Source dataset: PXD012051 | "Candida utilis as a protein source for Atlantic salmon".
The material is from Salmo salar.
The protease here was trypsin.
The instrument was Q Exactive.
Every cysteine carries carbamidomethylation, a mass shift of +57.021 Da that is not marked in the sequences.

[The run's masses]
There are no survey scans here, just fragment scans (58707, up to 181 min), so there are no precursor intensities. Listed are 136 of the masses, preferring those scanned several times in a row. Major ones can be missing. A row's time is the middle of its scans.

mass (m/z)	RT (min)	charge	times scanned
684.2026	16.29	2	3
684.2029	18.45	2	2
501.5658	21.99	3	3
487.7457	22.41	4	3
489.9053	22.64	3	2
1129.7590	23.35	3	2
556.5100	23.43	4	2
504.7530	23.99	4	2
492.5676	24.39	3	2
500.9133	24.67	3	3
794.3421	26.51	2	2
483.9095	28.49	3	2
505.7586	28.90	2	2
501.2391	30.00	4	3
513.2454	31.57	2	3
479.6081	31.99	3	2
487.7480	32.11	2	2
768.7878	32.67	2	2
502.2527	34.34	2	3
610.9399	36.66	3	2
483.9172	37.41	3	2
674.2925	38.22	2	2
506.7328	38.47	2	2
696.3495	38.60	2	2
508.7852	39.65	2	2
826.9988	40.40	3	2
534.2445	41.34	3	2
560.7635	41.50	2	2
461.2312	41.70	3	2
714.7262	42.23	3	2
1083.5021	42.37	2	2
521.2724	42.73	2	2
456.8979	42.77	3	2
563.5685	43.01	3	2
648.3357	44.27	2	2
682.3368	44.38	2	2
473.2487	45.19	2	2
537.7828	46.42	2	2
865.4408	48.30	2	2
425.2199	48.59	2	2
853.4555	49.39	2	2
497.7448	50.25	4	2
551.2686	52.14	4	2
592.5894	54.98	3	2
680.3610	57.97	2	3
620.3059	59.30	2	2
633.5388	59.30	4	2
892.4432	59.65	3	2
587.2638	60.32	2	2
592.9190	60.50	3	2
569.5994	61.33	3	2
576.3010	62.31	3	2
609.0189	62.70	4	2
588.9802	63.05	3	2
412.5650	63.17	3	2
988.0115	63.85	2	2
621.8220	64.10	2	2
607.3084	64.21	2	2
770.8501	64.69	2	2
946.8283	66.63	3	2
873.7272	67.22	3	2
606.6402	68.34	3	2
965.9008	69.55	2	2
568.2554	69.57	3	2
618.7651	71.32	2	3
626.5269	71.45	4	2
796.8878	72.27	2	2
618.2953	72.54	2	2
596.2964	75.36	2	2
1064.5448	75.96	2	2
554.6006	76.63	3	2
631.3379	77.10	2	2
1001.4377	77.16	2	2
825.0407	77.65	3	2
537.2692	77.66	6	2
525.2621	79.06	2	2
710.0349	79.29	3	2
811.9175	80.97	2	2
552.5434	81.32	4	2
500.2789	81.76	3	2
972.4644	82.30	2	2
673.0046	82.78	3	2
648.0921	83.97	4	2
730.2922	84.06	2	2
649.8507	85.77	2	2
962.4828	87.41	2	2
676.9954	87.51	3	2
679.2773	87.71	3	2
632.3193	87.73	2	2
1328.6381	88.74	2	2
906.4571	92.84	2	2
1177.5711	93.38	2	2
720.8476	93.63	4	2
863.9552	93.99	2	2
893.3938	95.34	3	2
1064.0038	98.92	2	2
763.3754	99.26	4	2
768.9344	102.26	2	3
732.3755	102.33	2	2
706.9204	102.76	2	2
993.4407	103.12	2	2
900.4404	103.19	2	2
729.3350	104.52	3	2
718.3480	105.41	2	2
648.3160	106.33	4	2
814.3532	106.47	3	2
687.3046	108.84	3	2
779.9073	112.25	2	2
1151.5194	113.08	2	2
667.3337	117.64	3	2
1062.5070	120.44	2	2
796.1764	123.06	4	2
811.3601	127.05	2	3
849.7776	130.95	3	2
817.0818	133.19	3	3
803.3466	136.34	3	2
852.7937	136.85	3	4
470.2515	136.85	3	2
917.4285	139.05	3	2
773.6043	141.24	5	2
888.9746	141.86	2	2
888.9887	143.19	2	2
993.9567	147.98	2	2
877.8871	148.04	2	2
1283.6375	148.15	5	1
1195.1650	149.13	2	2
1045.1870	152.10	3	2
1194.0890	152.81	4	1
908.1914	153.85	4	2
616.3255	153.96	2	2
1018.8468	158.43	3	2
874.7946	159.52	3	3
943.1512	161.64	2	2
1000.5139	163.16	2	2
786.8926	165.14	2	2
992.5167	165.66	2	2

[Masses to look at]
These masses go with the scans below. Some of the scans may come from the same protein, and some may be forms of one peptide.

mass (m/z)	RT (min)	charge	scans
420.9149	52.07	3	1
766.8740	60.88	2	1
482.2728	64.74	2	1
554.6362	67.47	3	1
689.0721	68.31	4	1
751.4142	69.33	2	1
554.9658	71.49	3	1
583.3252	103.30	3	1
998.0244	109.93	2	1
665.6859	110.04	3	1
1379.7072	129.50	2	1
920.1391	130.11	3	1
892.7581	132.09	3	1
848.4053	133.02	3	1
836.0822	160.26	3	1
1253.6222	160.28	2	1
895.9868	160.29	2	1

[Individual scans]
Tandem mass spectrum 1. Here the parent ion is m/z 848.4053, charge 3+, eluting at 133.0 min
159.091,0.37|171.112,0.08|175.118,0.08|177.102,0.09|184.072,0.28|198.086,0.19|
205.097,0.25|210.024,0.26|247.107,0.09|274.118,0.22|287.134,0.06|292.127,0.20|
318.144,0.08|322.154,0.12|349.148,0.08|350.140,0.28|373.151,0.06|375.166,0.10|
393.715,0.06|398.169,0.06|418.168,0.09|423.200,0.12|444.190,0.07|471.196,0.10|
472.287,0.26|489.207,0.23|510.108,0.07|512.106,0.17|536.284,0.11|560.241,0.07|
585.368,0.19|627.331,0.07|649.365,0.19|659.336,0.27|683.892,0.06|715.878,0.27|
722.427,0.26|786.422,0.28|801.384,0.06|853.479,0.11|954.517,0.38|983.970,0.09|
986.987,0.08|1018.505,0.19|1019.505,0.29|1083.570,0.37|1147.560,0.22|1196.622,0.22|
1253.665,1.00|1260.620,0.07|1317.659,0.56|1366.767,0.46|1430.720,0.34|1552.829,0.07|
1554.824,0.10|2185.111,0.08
Fragment annotation:
159.091: imm(W)
175.118: y(1)
274.118: b(3)-H2O
287.134: GSAA internal
292.127: b(3)
322.154: y(2)
349.148: b(4)
393.715: y(6)^2+
418.168: b(5)-H2O
423.200: y(3)
472.287: y(4)-CH4SO
489.207: b(6)-H2O
536.284: y(4)
560.241: b(7)-H2O
585.368: y(5)-CH4SO
627.331: y(11)-CH4SO^2+
649.365: y(5)
659.336: y(11)^2+
715.878: y(12)^2+
722.427: y(6)-CH4SO
786.422: y(6)
954.517: y(8)-CH4SO
1018.505: y(8)
1147.560: y(9)
1253.665: y(11)-CH4SO
1260.620: y(10)
1317.659: y(11)
1552.829: y(13)-CH4SO
Plausible peptides:
* SGFGSAAGEYWLGLETMHLLTM(ox)R (firm, 99%)
Protein: Microfibril-associated glycoprotein 4 isoform X2 (LOC106591551, A0A1S3QFM1)

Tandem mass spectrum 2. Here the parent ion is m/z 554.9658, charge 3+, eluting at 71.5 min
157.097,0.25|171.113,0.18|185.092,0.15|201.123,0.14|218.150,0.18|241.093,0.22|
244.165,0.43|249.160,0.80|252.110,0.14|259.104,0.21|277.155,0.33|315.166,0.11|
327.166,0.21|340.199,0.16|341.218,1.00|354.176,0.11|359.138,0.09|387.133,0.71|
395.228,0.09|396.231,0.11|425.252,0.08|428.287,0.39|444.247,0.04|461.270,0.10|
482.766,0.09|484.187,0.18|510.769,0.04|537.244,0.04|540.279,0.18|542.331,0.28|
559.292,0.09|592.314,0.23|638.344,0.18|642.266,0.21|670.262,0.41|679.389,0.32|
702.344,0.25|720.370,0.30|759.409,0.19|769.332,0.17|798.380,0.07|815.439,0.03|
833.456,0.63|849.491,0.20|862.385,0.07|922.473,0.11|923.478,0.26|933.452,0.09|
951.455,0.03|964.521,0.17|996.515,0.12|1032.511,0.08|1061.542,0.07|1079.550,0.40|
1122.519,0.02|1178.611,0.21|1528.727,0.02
Fragment annotation:
171.113: b(2)
201.123: y(2)-NH3
218.150: y(2)
241.093: GNS-H2O internal
259.104: GNS internal
315.166: NSL internal
340.199: y(6)^2+
354.176: b(4)-H2O
425.252: y(8)^2+
428.287: y(4)
482.766: y(9)^2+
540.279: y(10)^2+
542.331: y(5)
679.389: y(6)
849.491: y(8)
964.521: y(9)
1061.542: y(10)-H2O
1079.550: y(10)
1178.611: y(11)
Plausible peptides:
* IGNSLVDN(deam)GIHNPLAK (firm, 99%)
Protein: Uncharacterized protein isoform X1 (LOC106581121, A0A1S3NSH8)

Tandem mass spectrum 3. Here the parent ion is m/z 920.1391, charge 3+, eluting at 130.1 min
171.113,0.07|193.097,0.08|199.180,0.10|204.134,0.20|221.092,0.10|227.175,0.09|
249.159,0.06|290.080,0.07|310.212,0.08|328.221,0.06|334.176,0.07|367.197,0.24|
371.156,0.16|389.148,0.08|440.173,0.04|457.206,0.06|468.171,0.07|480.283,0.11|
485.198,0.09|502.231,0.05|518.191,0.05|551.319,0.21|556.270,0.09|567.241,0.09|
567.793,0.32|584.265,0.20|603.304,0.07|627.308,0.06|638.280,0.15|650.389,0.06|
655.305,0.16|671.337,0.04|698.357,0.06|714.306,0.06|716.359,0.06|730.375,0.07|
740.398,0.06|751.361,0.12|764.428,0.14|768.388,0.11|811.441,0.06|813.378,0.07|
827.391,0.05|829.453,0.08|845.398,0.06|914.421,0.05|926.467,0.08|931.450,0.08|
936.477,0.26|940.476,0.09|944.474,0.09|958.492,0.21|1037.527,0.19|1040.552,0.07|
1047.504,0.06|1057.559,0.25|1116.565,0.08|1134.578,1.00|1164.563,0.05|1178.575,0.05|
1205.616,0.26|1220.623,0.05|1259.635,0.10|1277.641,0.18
Fragment annotation:
171.113: VA internal
193.097: YG-CO internal
199.180: a(2)
204.134: y(2)
221.092: YG internal
227.175: b(2)
290.080: CE internal
310.212: b(3)-H2O
328.221: b(3)
334.176: GYL internal
367.197: y(3)
371.156: PTGD internal
389.148: CEV internal
480.283: y(4)
485.198: PTGDN internal
502.231: LCEV internal
518.191: CEVE internal
551.319: y(5)
567.793: y(11)^2+
584.265: PTGDNV internal
650.389: y(6)
730.375: b(6)
764.428: y(7)
811.441: b(7)-H2O
829.453: b(7)
936.477: y(9)
940.476: b(8)-H2O
958.492: b(8)
1037.527: y(10)
1057.559: b(9)
1116.565: y(11)-H2O
1134.578: y(11)
1205.616: y(12)
1220.623: b(10)
1259.635: b(11)-H2O
1277.641: b(11)
Plausible peptides:
* LLTLCEVEVYGYLAPTGDNVALYGK (firm, 99%)
Protein: Uncharacterized protein isoform X1 (LOC106581121, A0A1S3NSH8)

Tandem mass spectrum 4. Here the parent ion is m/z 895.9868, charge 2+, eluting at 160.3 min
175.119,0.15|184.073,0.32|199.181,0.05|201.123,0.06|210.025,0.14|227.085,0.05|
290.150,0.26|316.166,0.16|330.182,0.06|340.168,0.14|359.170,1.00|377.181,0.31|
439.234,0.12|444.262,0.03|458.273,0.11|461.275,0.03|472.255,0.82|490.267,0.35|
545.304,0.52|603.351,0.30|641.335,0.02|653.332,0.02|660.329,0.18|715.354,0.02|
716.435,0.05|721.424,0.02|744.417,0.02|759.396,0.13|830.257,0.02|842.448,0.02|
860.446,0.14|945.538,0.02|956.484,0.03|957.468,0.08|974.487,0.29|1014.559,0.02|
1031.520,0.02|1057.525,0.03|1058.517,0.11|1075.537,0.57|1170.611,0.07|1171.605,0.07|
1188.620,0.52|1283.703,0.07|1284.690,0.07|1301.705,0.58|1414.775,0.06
Fragment annotation:
175.119: y(1)
201.123: SI internal
290.150: b(2)
359.170: b(3)-H2O
377.181: b(3)
458.273: y(4)
461.275: FSII internal
472.255: b(4)-H2O
490.267: b(4)
545.304: y(5)
603.351: b(5)
660.329: y(6)
716.435: b(6)
759.396: y(7)
860.446: y(8)
956.484: y(9)-H2O
957.468: y(9)-NH3
974.487: y(9)
1014.559: b(9)-H2O
1057.525: y(10)-H2O
1058.517: y(10)-NH3
1075.537: y(10)
1170.611: y(11)-H2O
1171.605: y(11)-NH3
1188.620: y(11)
1283.703: y(12)-H2O
1284.690: y(12)-NH3
1301.705: y(12)
1414.775: y(13)
Plausible peptides:
* (carb)-VFSIIITNTVDSVPSR (good, 85%)
Protein: Uncharacterized protein isoform X1 (LOC106581121, A0A1S3NSH8)

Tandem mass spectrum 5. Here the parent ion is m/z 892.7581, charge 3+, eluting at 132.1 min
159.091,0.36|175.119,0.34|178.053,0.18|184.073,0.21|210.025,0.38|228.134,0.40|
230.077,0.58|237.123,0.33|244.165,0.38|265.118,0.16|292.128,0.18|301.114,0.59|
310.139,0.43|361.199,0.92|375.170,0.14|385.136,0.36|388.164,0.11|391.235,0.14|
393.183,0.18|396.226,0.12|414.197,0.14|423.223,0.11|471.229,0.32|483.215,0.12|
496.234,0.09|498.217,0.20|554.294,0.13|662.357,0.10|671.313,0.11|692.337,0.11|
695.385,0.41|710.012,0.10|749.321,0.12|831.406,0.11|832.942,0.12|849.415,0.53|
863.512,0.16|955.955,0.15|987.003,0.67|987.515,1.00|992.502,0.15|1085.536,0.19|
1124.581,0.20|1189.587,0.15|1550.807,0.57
Fragment annotation:
228.134: b(2)
244.165: y(2)
388.164: b(3)
391.235: y(3)
554.294: y(4)
749.321: b(6)
863.512: y(7)
Plausible peptides:
* VQCVFDVSDM(ox)VTNDDAPLVYFPK via the M+1 peak (good, 85%)
Protein: Olfactomedin-like protein 3A (olfml3b, A0A1S3LAK8)

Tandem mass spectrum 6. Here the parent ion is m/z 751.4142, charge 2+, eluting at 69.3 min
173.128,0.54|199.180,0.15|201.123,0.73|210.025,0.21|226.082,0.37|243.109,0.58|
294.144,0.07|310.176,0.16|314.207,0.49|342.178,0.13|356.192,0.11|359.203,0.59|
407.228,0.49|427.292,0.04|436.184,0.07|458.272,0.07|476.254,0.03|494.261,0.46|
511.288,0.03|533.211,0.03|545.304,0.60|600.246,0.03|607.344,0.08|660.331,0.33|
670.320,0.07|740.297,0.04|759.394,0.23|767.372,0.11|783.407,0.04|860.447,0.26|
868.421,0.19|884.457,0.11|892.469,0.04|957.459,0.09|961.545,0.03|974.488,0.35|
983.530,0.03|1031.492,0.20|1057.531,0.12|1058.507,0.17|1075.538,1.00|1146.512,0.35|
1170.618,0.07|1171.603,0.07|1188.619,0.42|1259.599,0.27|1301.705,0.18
Compared with scan 4, the neutral mass is about 289.15 Da lighter. The peaks in common include that scan's y(5), y(6), y(7), y(8), y(9), y(10), y(11) and y(12). Moved by the same mass: scan 4's b(4) to 201.123 (b(2) here), b(5) to 314.207 (b(3) here), b(6) to 427.292 (b(4) here).
Fragment annotation:
173.128: a(2)
201.123: b(2)
314.207: b(3)
342.178: y(3)-NH3
359.203: y(3)
427.292: b(4)
458.272: y(4)
545.304: y(5)
660.331: y(6)
759.394: y(7)
860.447: y(8)
957.459: y(9)-NH3
974.488: y(9)
1057.531: y(10)-H2O
1058.507: y(10)-NH3
1075.538: y(10)
1170.618: y(11)-H2O
1171.603: y(11)-NH3
1188.619: y(11)
1301.705: y(12)
Plausible peptides:
* SIIITNTVDSVPSR (firm, 99%)
Protein: Uncharacterized protein isoform X1 (LOC106581121, A0A1S3NSH8)

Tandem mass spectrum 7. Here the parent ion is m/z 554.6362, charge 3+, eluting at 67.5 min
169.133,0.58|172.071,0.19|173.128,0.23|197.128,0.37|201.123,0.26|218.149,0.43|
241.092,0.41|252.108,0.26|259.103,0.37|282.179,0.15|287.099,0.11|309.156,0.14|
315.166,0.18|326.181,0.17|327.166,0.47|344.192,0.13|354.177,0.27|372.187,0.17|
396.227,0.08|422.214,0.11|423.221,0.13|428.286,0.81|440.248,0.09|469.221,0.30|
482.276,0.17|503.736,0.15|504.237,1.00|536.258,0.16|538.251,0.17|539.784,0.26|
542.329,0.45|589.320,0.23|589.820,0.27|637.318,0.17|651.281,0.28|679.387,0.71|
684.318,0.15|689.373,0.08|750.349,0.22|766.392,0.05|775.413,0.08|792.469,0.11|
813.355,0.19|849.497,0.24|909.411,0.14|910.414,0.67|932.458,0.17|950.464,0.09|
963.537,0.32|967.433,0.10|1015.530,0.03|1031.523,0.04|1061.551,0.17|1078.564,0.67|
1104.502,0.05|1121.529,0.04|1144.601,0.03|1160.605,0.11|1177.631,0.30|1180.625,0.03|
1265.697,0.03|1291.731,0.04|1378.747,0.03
Compared with scan 2, this peptide measures about 0.99 Da lighter. The peaks in common include scan 2's y(2), y(4), y(5), y(6) and y(8). Moved by the same mass, divided by the ion's charge: scan 2's y(9) to 963.537, y(9)^2+ to 482.276, y(10) to 1078.564, y(10)^2+ to 539.784, y(11) to 1177.631.
Fragment annotation:
201.123: y(2)-NH3
218.149: y(2)
241.092: GNS-H2O internal
259.103: GNS internal
282.179: PLA internal
287.099: DNG internal
315.166: NSL internal
344.192: a(4)
354.177: b(4)-H2O
372.187: b(4)
422.214: NGIH internal
428.286: y(4)
482.276: y(9)^2+
539.784: y(10)^2+
542.329: y(5)
589.320: y(11)^2+
589.820: y(11)^2+ 13C
679.387: y(6)
689.373: y(13)^2+
766.392: y(15)-NH3^2+
792.469: y(7)
849.497: y(8)
963.537: y(9)
1078.564: y(10)
1160.605: y(11)-NH3
1177.631: y(11)
Plausible peptides:
* IGNSLVDNGIHNPLAK (firm, 99%)
Protein: Uncharacterized protein isoform X1 (LOC106581121, A0A1S3NSH8)

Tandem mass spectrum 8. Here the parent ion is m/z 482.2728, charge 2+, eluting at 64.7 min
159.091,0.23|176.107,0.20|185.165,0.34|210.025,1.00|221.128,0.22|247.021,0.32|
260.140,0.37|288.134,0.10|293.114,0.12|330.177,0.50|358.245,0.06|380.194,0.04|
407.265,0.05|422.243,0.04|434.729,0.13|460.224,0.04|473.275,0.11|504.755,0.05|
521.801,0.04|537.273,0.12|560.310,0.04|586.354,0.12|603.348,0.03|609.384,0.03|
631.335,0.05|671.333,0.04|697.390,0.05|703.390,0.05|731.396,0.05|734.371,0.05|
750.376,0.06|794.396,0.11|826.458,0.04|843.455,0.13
Fragment annotation: none made
Plausible peptides: no confident match

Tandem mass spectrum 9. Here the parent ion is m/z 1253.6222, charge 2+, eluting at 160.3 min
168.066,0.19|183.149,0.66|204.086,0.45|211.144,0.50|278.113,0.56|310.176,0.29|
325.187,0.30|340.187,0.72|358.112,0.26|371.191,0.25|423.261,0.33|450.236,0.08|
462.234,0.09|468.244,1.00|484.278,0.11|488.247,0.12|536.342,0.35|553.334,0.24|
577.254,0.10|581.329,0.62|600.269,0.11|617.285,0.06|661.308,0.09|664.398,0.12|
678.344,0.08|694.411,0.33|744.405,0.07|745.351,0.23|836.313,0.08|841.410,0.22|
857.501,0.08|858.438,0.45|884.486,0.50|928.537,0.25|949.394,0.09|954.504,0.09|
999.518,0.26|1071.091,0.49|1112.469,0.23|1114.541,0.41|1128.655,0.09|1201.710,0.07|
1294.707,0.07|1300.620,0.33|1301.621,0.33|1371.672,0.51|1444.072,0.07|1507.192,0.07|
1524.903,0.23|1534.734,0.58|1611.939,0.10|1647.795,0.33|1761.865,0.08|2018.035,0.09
Fragment annotation:
183.149: PL-CO internal
211.144: PL internal
278.113: b(2)
310.176: y(2)
325.187: NPL internal
340.187: PLE internal
371.191: LEQ internal
423.261: y(3)
462.234: GYQI internal
468.244: PLEQ internal
484.278: LEQL internal
488.247: b(4)
536.342: y(4)
581.329: PLEQL internal
600.269: b(5)-NH3
617.285: b(5)
664.398: y(5)
694.411: PLEQLI internal
745.351: b(6)
841.410: b(7)-NH3
858.438: b(7)
884.486: y(7)
954.504: b(8)-NH3
999.518: y(8)
1114.541: y(9)
1300.620: y(10)
1301.621: y(10) 13C
1371.672: y(11)
1534.734: y(12)
1647.795: y(13)
Plausible peptides:
* YNPLEQLIYAWDDGYQILYK via the M+1 peak (firm, 99%)
Protein: Olfactomedin-like protein 3A (olfml3b, A0A1S3LAK8)

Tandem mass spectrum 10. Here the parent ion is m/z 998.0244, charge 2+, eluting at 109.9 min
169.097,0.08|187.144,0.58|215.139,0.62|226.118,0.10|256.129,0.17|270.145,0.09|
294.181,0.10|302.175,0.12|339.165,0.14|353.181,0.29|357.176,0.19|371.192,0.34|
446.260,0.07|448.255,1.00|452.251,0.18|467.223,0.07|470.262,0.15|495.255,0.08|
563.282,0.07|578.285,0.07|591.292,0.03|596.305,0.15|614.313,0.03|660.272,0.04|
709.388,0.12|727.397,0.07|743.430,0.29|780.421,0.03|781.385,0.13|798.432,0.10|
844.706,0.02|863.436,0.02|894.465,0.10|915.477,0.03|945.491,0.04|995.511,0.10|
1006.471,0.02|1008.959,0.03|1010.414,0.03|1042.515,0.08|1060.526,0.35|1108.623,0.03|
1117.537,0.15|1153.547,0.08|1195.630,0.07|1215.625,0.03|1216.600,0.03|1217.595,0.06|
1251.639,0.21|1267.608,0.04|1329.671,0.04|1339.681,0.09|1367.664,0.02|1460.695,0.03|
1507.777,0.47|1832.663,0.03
Fragment annotation:
169.097: PA internal
187.144: a(2)
215.139: b(2)
226.118: PAG internal
294.181: y(2)
302.175: b(3)
371.192: b(4)-H2O
448.255: y(4)
470.262: b(5)-H2O
563.282: y(5)
781.385: y(7)
894.465: y(8)
995.511: y(9)
1195.630: y(11)
1339.681: y(13)
1507.777: y(15)
Plausible peptides:
* TISSVPAGSSLTLAFDPGFK (firm, 99%)
Protein: Uncharacterized protein isoform X1 (LOC106581121, A0A1S3NSH8)

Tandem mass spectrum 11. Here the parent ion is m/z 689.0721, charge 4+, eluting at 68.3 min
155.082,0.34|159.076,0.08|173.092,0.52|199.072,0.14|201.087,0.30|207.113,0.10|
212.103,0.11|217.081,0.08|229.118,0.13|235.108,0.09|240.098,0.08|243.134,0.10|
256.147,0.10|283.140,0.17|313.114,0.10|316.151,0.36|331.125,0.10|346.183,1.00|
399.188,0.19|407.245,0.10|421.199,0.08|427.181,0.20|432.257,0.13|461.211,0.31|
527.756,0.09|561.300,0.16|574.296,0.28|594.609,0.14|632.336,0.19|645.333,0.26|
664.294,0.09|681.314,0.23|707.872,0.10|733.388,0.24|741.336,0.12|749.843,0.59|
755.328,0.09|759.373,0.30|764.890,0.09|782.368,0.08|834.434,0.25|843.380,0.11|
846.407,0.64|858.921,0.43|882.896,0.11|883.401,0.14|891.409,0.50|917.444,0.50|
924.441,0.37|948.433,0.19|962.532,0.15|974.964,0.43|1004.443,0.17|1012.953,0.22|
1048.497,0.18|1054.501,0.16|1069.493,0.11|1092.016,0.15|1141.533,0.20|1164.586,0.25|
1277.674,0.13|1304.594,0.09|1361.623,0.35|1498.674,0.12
Fragment annotation:
155.082: b(2)-H2O
159.076: AS internal
173.092: b(2)
212.103: NP internal
229.118: DL internal
243.134: IE internal
283.140: b(3)-H2O
313.114: QSD-H2O internal
316.151: SDL internal
331.125: QSD internal
346.183: y(3)
421.199: PWH internal
461.211: y(4)
527.756: y(10)^2+
574.296: y(5)
594.609: y(16)^3+
645.333: y(6)
681.314: y(13)^2+
741.336: y(14)-NH3^2+
749.843: y(14)^2+
759.373: y(7)
846.407: y(8)
882.896: y(16)-NH3^2+
883.401: y(16)-NH3^2+ 13C
891.409: y(16)^2+
917.444: y(9)
948.433: y(17)^2+
1004.443: y(18)-NH3^2+
1012.953: y(18)^2+
1054.501: y(10)
1069.493: y(19)^2+
1141.533: y(11)
1304.594: y(12)
1361.623: y(13)
1498.674: y(14)
Plausible peptides:
* ATQSDLIENPWHGYSHASNAIDGNR (firm, 99%)
Protein: a variant or close relative of Uncharacterized protein isoform X1 (LOC106581121, A0A1S3NSH8)

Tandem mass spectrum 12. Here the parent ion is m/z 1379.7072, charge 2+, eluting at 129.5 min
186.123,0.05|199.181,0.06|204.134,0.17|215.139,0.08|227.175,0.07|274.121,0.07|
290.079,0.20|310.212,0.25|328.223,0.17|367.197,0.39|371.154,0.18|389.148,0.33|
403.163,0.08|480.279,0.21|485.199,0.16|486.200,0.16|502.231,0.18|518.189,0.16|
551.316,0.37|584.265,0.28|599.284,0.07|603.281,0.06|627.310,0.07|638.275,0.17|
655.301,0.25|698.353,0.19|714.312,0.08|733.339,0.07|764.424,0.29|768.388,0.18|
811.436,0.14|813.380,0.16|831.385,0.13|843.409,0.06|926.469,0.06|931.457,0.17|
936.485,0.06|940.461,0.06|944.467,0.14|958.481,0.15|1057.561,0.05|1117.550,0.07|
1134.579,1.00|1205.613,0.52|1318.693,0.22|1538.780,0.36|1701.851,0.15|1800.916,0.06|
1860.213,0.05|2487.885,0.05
The same neutral mass as scan 3, in a different charge state. Recurring here: scan 3's y(2), y(3), y(4), y(5), y(7), y(9), y(11) and y(12).
Fragment annotation:
186.123: y(2)-H2O
199.181: a(2)
204.134: y(2)
215.139: LT internal
227.175: b(2)
274.121: LC internal
290.079: CE internal
310.212: b(3)-H2O
328.223: b(3)
367.197: y(3)
371.154: PTGD internal
389.148: CEV internal
403.163: LCE internal
480.279: y(4)
485.199: PTGDN internal
502.231: LCEV internal
518.189: CEVE internal
551.316: y(5)
584.265: PTGDNV internal
764.424: y(7)
811.436: b(7)-H2O
936.485: y(9)
958.481: b(8)
1057.561: b(9)
1117.550: y(11)-NH3
1134.579: y(11)
1205.613: y(12)
1318.693: y(13)
1538.780: y(15)
1701.851: y(16)
1800.916: y(17)
Plausible peptides:
* LLTLCEVEVYGYLAPTGDNVALYGK (firm, 99%)
Protein: Uncharacterized protein isoform X1 (LOC106581121, A0A1S3NSH8)

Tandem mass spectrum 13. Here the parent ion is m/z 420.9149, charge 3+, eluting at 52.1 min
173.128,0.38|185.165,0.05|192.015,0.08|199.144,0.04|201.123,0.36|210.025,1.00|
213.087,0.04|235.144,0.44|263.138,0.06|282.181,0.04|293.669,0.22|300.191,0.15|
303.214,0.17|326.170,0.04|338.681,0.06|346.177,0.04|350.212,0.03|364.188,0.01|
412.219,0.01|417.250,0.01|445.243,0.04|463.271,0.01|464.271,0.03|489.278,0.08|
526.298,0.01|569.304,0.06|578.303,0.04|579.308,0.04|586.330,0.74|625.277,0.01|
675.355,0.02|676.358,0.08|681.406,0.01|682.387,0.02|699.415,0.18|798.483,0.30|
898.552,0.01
Fragment annotation:
173.128: VT-CO internal
199.144: VV internal
201.123: VT internal
235.144: a(2)
263.138: b(2)
282.181: VTV-H2O internal
293.669: y(5)^2+
300.191: VTV internal
303.214: y(2)
346.177: b(3)-H2O
350.212: y(6)^2+
364.188: b(3)
412.219: PGEK internal
445.243: b(4)-H2O
489.278: y(4)
569.304: y(5)-NH3
586.330: y(5)
681.406: y(6)-H2O
682.387: y(6)-NH3
699.415: y(6)
798.483: y(7)
Plausible peptides:
* YVTVVLPGEKR (firm, 99%)
Protein: Uncharacterized protein isoform X1 (LOC106581121, A0A1S3NSH8)

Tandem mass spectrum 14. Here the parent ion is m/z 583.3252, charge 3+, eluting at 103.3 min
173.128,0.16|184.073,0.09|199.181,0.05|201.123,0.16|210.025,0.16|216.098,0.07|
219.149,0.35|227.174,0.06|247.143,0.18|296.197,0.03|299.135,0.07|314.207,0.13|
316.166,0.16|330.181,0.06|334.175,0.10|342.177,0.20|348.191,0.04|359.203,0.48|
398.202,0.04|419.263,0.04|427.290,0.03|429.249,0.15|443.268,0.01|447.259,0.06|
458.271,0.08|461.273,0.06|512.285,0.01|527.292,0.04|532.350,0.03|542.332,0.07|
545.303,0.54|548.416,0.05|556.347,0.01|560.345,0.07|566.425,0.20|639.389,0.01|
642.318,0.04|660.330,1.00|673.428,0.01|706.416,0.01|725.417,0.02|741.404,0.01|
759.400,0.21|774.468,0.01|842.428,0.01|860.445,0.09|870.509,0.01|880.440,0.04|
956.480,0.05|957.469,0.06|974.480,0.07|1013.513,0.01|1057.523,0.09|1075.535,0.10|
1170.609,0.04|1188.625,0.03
Compared with scan 4, the neutral mass is about 43.01 Da lighter. Shared peaks include scan 4's y(4), y(5), y(6), y(7), y(8), y(9), y(10) and y(11). Shifted by that mass: scan 4's b(2) to 247.143, b(3) to 334.175, b(4) to 447.259, b(5) to 560.345, b(6) to 673.428.
Fragment annotation:
173.128: SI-CO internal
199.181: II-CO internal
201.123: SI internal
216.098: TN internal
219.149: a(2)
227.174: II internal
247.143: b(2)
296.197: SII-H2O internal
314.207: SII internal
316.166: b(3)-H2O
330.181: FSI-H2O internal
334.175: b(3)
342.177: y(3)-NH3
348.191: FSI internal
359.203: y(3)
419.263: a(4)
427.290: SIII internal
429.249: b(4)-H2O
447.259: b(4)
458.271: y(4)
461.273: FSII internal
527.292: y(5)-H2O
532.350: a(5)
542.332: b(5)-H2O
545.303: y(5)
560.345: b(5)
642.318: y(6)-H2O
660.330: y(6)
673.428: b(6)
759.400: y(7)
774.468: b(7)
842.428: y(8)-H2O
860.445: y(8)
870.509: b(8)-H2O
956.480: y(9)-H2O
957.469: y(9)-NH3
974.480: y(9)
1057.523: y(10)-H2O
1075.535: y(10)
1170.609: y(11)-H2O
1188.625: y(11)
Plausible peptides:
* VFSIIITNTVDSVPSR (firm, 99%)
Protein: Uncharacterized protein isoform X1 (LOC106581121, A0A1S3NSH8)

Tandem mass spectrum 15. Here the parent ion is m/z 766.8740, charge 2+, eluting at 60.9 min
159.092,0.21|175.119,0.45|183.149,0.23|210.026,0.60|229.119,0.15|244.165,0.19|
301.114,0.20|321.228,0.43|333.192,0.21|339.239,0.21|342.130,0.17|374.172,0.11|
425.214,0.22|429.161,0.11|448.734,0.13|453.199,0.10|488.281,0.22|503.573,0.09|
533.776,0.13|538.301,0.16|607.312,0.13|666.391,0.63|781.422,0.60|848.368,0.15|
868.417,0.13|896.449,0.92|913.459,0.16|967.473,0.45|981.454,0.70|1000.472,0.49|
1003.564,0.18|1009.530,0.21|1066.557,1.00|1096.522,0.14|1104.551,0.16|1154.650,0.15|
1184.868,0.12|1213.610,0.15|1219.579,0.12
Fragment annotation: none made
Plausible peptides: not identified

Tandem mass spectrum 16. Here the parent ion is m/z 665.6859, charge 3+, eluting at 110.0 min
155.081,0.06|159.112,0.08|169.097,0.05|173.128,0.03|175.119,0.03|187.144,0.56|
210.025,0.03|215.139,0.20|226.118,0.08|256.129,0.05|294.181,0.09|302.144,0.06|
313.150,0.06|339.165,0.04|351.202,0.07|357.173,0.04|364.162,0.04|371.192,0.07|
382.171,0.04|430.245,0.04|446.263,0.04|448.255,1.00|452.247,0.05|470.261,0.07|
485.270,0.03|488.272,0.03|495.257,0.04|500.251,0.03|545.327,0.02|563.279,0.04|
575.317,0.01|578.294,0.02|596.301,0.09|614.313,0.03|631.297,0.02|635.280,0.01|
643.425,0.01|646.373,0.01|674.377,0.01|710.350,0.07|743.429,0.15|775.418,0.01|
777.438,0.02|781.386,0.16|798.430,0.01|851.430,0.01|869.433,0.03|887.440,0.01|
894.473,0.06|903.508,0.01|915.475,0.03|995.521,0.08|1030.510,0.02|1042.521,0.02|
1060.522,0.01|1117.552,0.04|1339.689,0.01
The same neutral mass as scan 10, in a different charge state and at about the same time. The peaks in common include scan 10's b(2), y(2), y(4), y(5), y(7), y(8), y(9) and y(13).
Fragment annotation:
155.081: PG internal
169.097: PA internal
187.144: a(2)
215.139: b(2)
226.118: PAG internal
294.181: y(2)
313.150: PAGS internal
351.202: y(3)
371.192: b(4)-H2O
430.245: y(4)-H2O
448.255: y(4)
470.261: b(5)-H2O
488.272: b(5)
563.279: y(5)
710.350: y(6)
781.386: y(7)
869.433: b(10)-H2O
887.440: b(10)
894.473: y(8)
995.521: y(9)
1339.689: y(13)
Plausible peptides:
* TISSVPAGSSLTLAFDPGFK (firm, 99%)
Protein: Uncharacterized protein isoform X1 (LOC106581121, A0A1S3NSH8)

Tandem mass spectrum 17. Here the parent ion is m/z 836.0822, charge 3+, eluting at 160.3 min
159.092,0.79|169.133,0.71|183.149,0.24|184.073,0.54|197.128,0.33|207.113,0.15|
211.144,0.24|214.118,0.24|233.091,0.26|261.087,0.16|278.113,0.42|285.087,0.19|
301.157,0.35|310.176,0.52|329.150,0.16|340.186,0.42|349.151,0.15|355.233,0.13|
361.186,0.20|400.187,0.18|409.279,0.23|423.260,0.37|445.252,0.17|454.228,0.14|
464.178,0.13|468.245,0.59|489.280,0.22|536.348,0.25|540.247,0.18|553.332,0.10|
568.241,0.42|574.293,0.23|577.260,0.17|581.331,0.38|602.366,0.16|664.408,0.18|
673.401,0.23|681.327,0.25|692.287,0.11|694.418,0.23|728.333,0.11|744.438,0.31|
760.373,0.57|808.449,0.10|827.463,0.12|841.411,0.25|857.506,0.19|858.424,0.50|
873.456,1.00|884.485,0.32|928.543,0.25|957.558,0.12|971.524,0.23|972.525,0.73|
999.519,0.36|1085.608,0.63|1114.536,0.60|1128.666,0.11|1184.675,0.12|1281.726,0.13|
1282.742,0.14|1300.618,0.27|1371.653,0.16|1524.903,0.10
Fragment annotation:
159.092: imm(W)
261.087: b(2)-NH3
278.113: b(2)
310.176: y(2)
340.186: PLE internal
349.151: GYQ internal
355.233: QLI internal
423.260: y(3)
454.228: NPLE internal
464.178: DGYQ internal
468.245: PLEQ internal
536.348: y(4)
581.331: PLEQL internal
664.408: y(5)
728.333: b(6)-NH3
827.463: y(6)
841.411: b(7)-NH3
858.424: b(7)
884.485: y(7)
971.524: b(8)
972.525: b(8) 13C
999.519: y(8)
1114.536: y(9)
1300.618: y(10)
1371.653: y(11)
Plausible peptides:
* YNPLEQLIYAWDDGYQILYK via the M+1 peak (firm, 99%)
Protein: Olfactomedin-like protein 3A (olfml3b, A0A1S3LAK8)

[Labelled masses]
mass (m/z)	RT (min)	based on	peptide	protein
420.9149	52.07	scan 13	YVTVVLPGEKR	Uncharacterized protein isoform X1 (A0A1S3NSH8)
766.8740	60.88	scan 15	unknown	-
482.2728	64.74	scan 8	unknown	-
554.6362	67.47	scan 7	IGNSLVDNGIHNPLAK	Uncharacterized protein isoform X1 (A0A1S3NSH8)
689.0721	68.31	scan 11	ATQSDLIENPWHGYSHASNAIDGNR	a variant or close relative of Uncharacterized protein isoform X1 (A0A1S3NSH8)
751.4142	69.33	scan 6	SIIITNTVDSVPSR	Uncharacterized protein isoform X1 (A0A1S3NSH8)
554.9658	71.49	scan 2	IGNSLVDN(deam)GIHNPLAK	Uncharacterized protein isoform X1 (A0A1S3NSH8)
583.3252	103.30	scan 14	VFSIIITNTVDSVPSR	Uncharacterized protein isoform X1 (A0A1S3NSH8)
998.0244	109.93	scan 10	TISSVPAGSSLTLAFDPGFK	Uncharacterized protein isoform X1 (A0A1S3NSH8)
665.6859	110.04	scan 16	TISSVPAGSSLTLAFDPGFK	Uncharacterized protein isoform X1 (A0A1S3NSH8)
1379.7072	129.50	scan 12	LLTLCEVEVYGYLAPTGDNVALYGK	Uncharacterized protein isoform X1 (A0A1S3NSH8)
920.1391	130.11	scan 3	LLTLCEVEVYGYLAPTGDNVALYGK	Uncharacterized protein isoform X1 (A0A1S3NSH8)
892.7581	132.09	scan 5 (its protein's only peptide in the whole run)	VQCVFDVSDM(ox)VTNDDAPLVYFPK via the M+1 peak	olfml3b (rests on one peptide)
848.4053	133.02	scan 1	SGFGSAAGEYWLGLETMHLLTM(ox)R	Microfibril-associated glycoprotein 4 isoform X2 (A0A1S3QFM1)
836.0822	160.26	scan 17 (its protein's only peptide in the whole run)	YNPLEQLIYAWDDGYQILYK via the M+1 peak	olfml3b (rests on one peptide)
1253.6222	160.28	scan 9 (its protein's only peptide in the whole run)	YNPLEQLIYAWDDGYQILYK via the M+1 peak	olfml3b (rests on one peptide)
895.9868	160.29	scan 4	(carb)-VFSIIITNTVDSVPSR	Uncharacterized protein isoform X1 (A0A1S3NSH8)

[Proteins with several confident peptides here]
- Scans 2, 3, 4, 6, 7, 10, 11, 12, 13, 14 and 16: 7 peptides of Uncharacterized protein isoform X1 (LOC106581121, A0A1S3NSH8) or of its close relatives.
- Scans 5, 9 and 17: 2 peptides of Olfactomedin-like protein 3A (olfml3b, A0A1S3LAK8). These scans cover residues 329-351 and 361-380 of its 389 residues.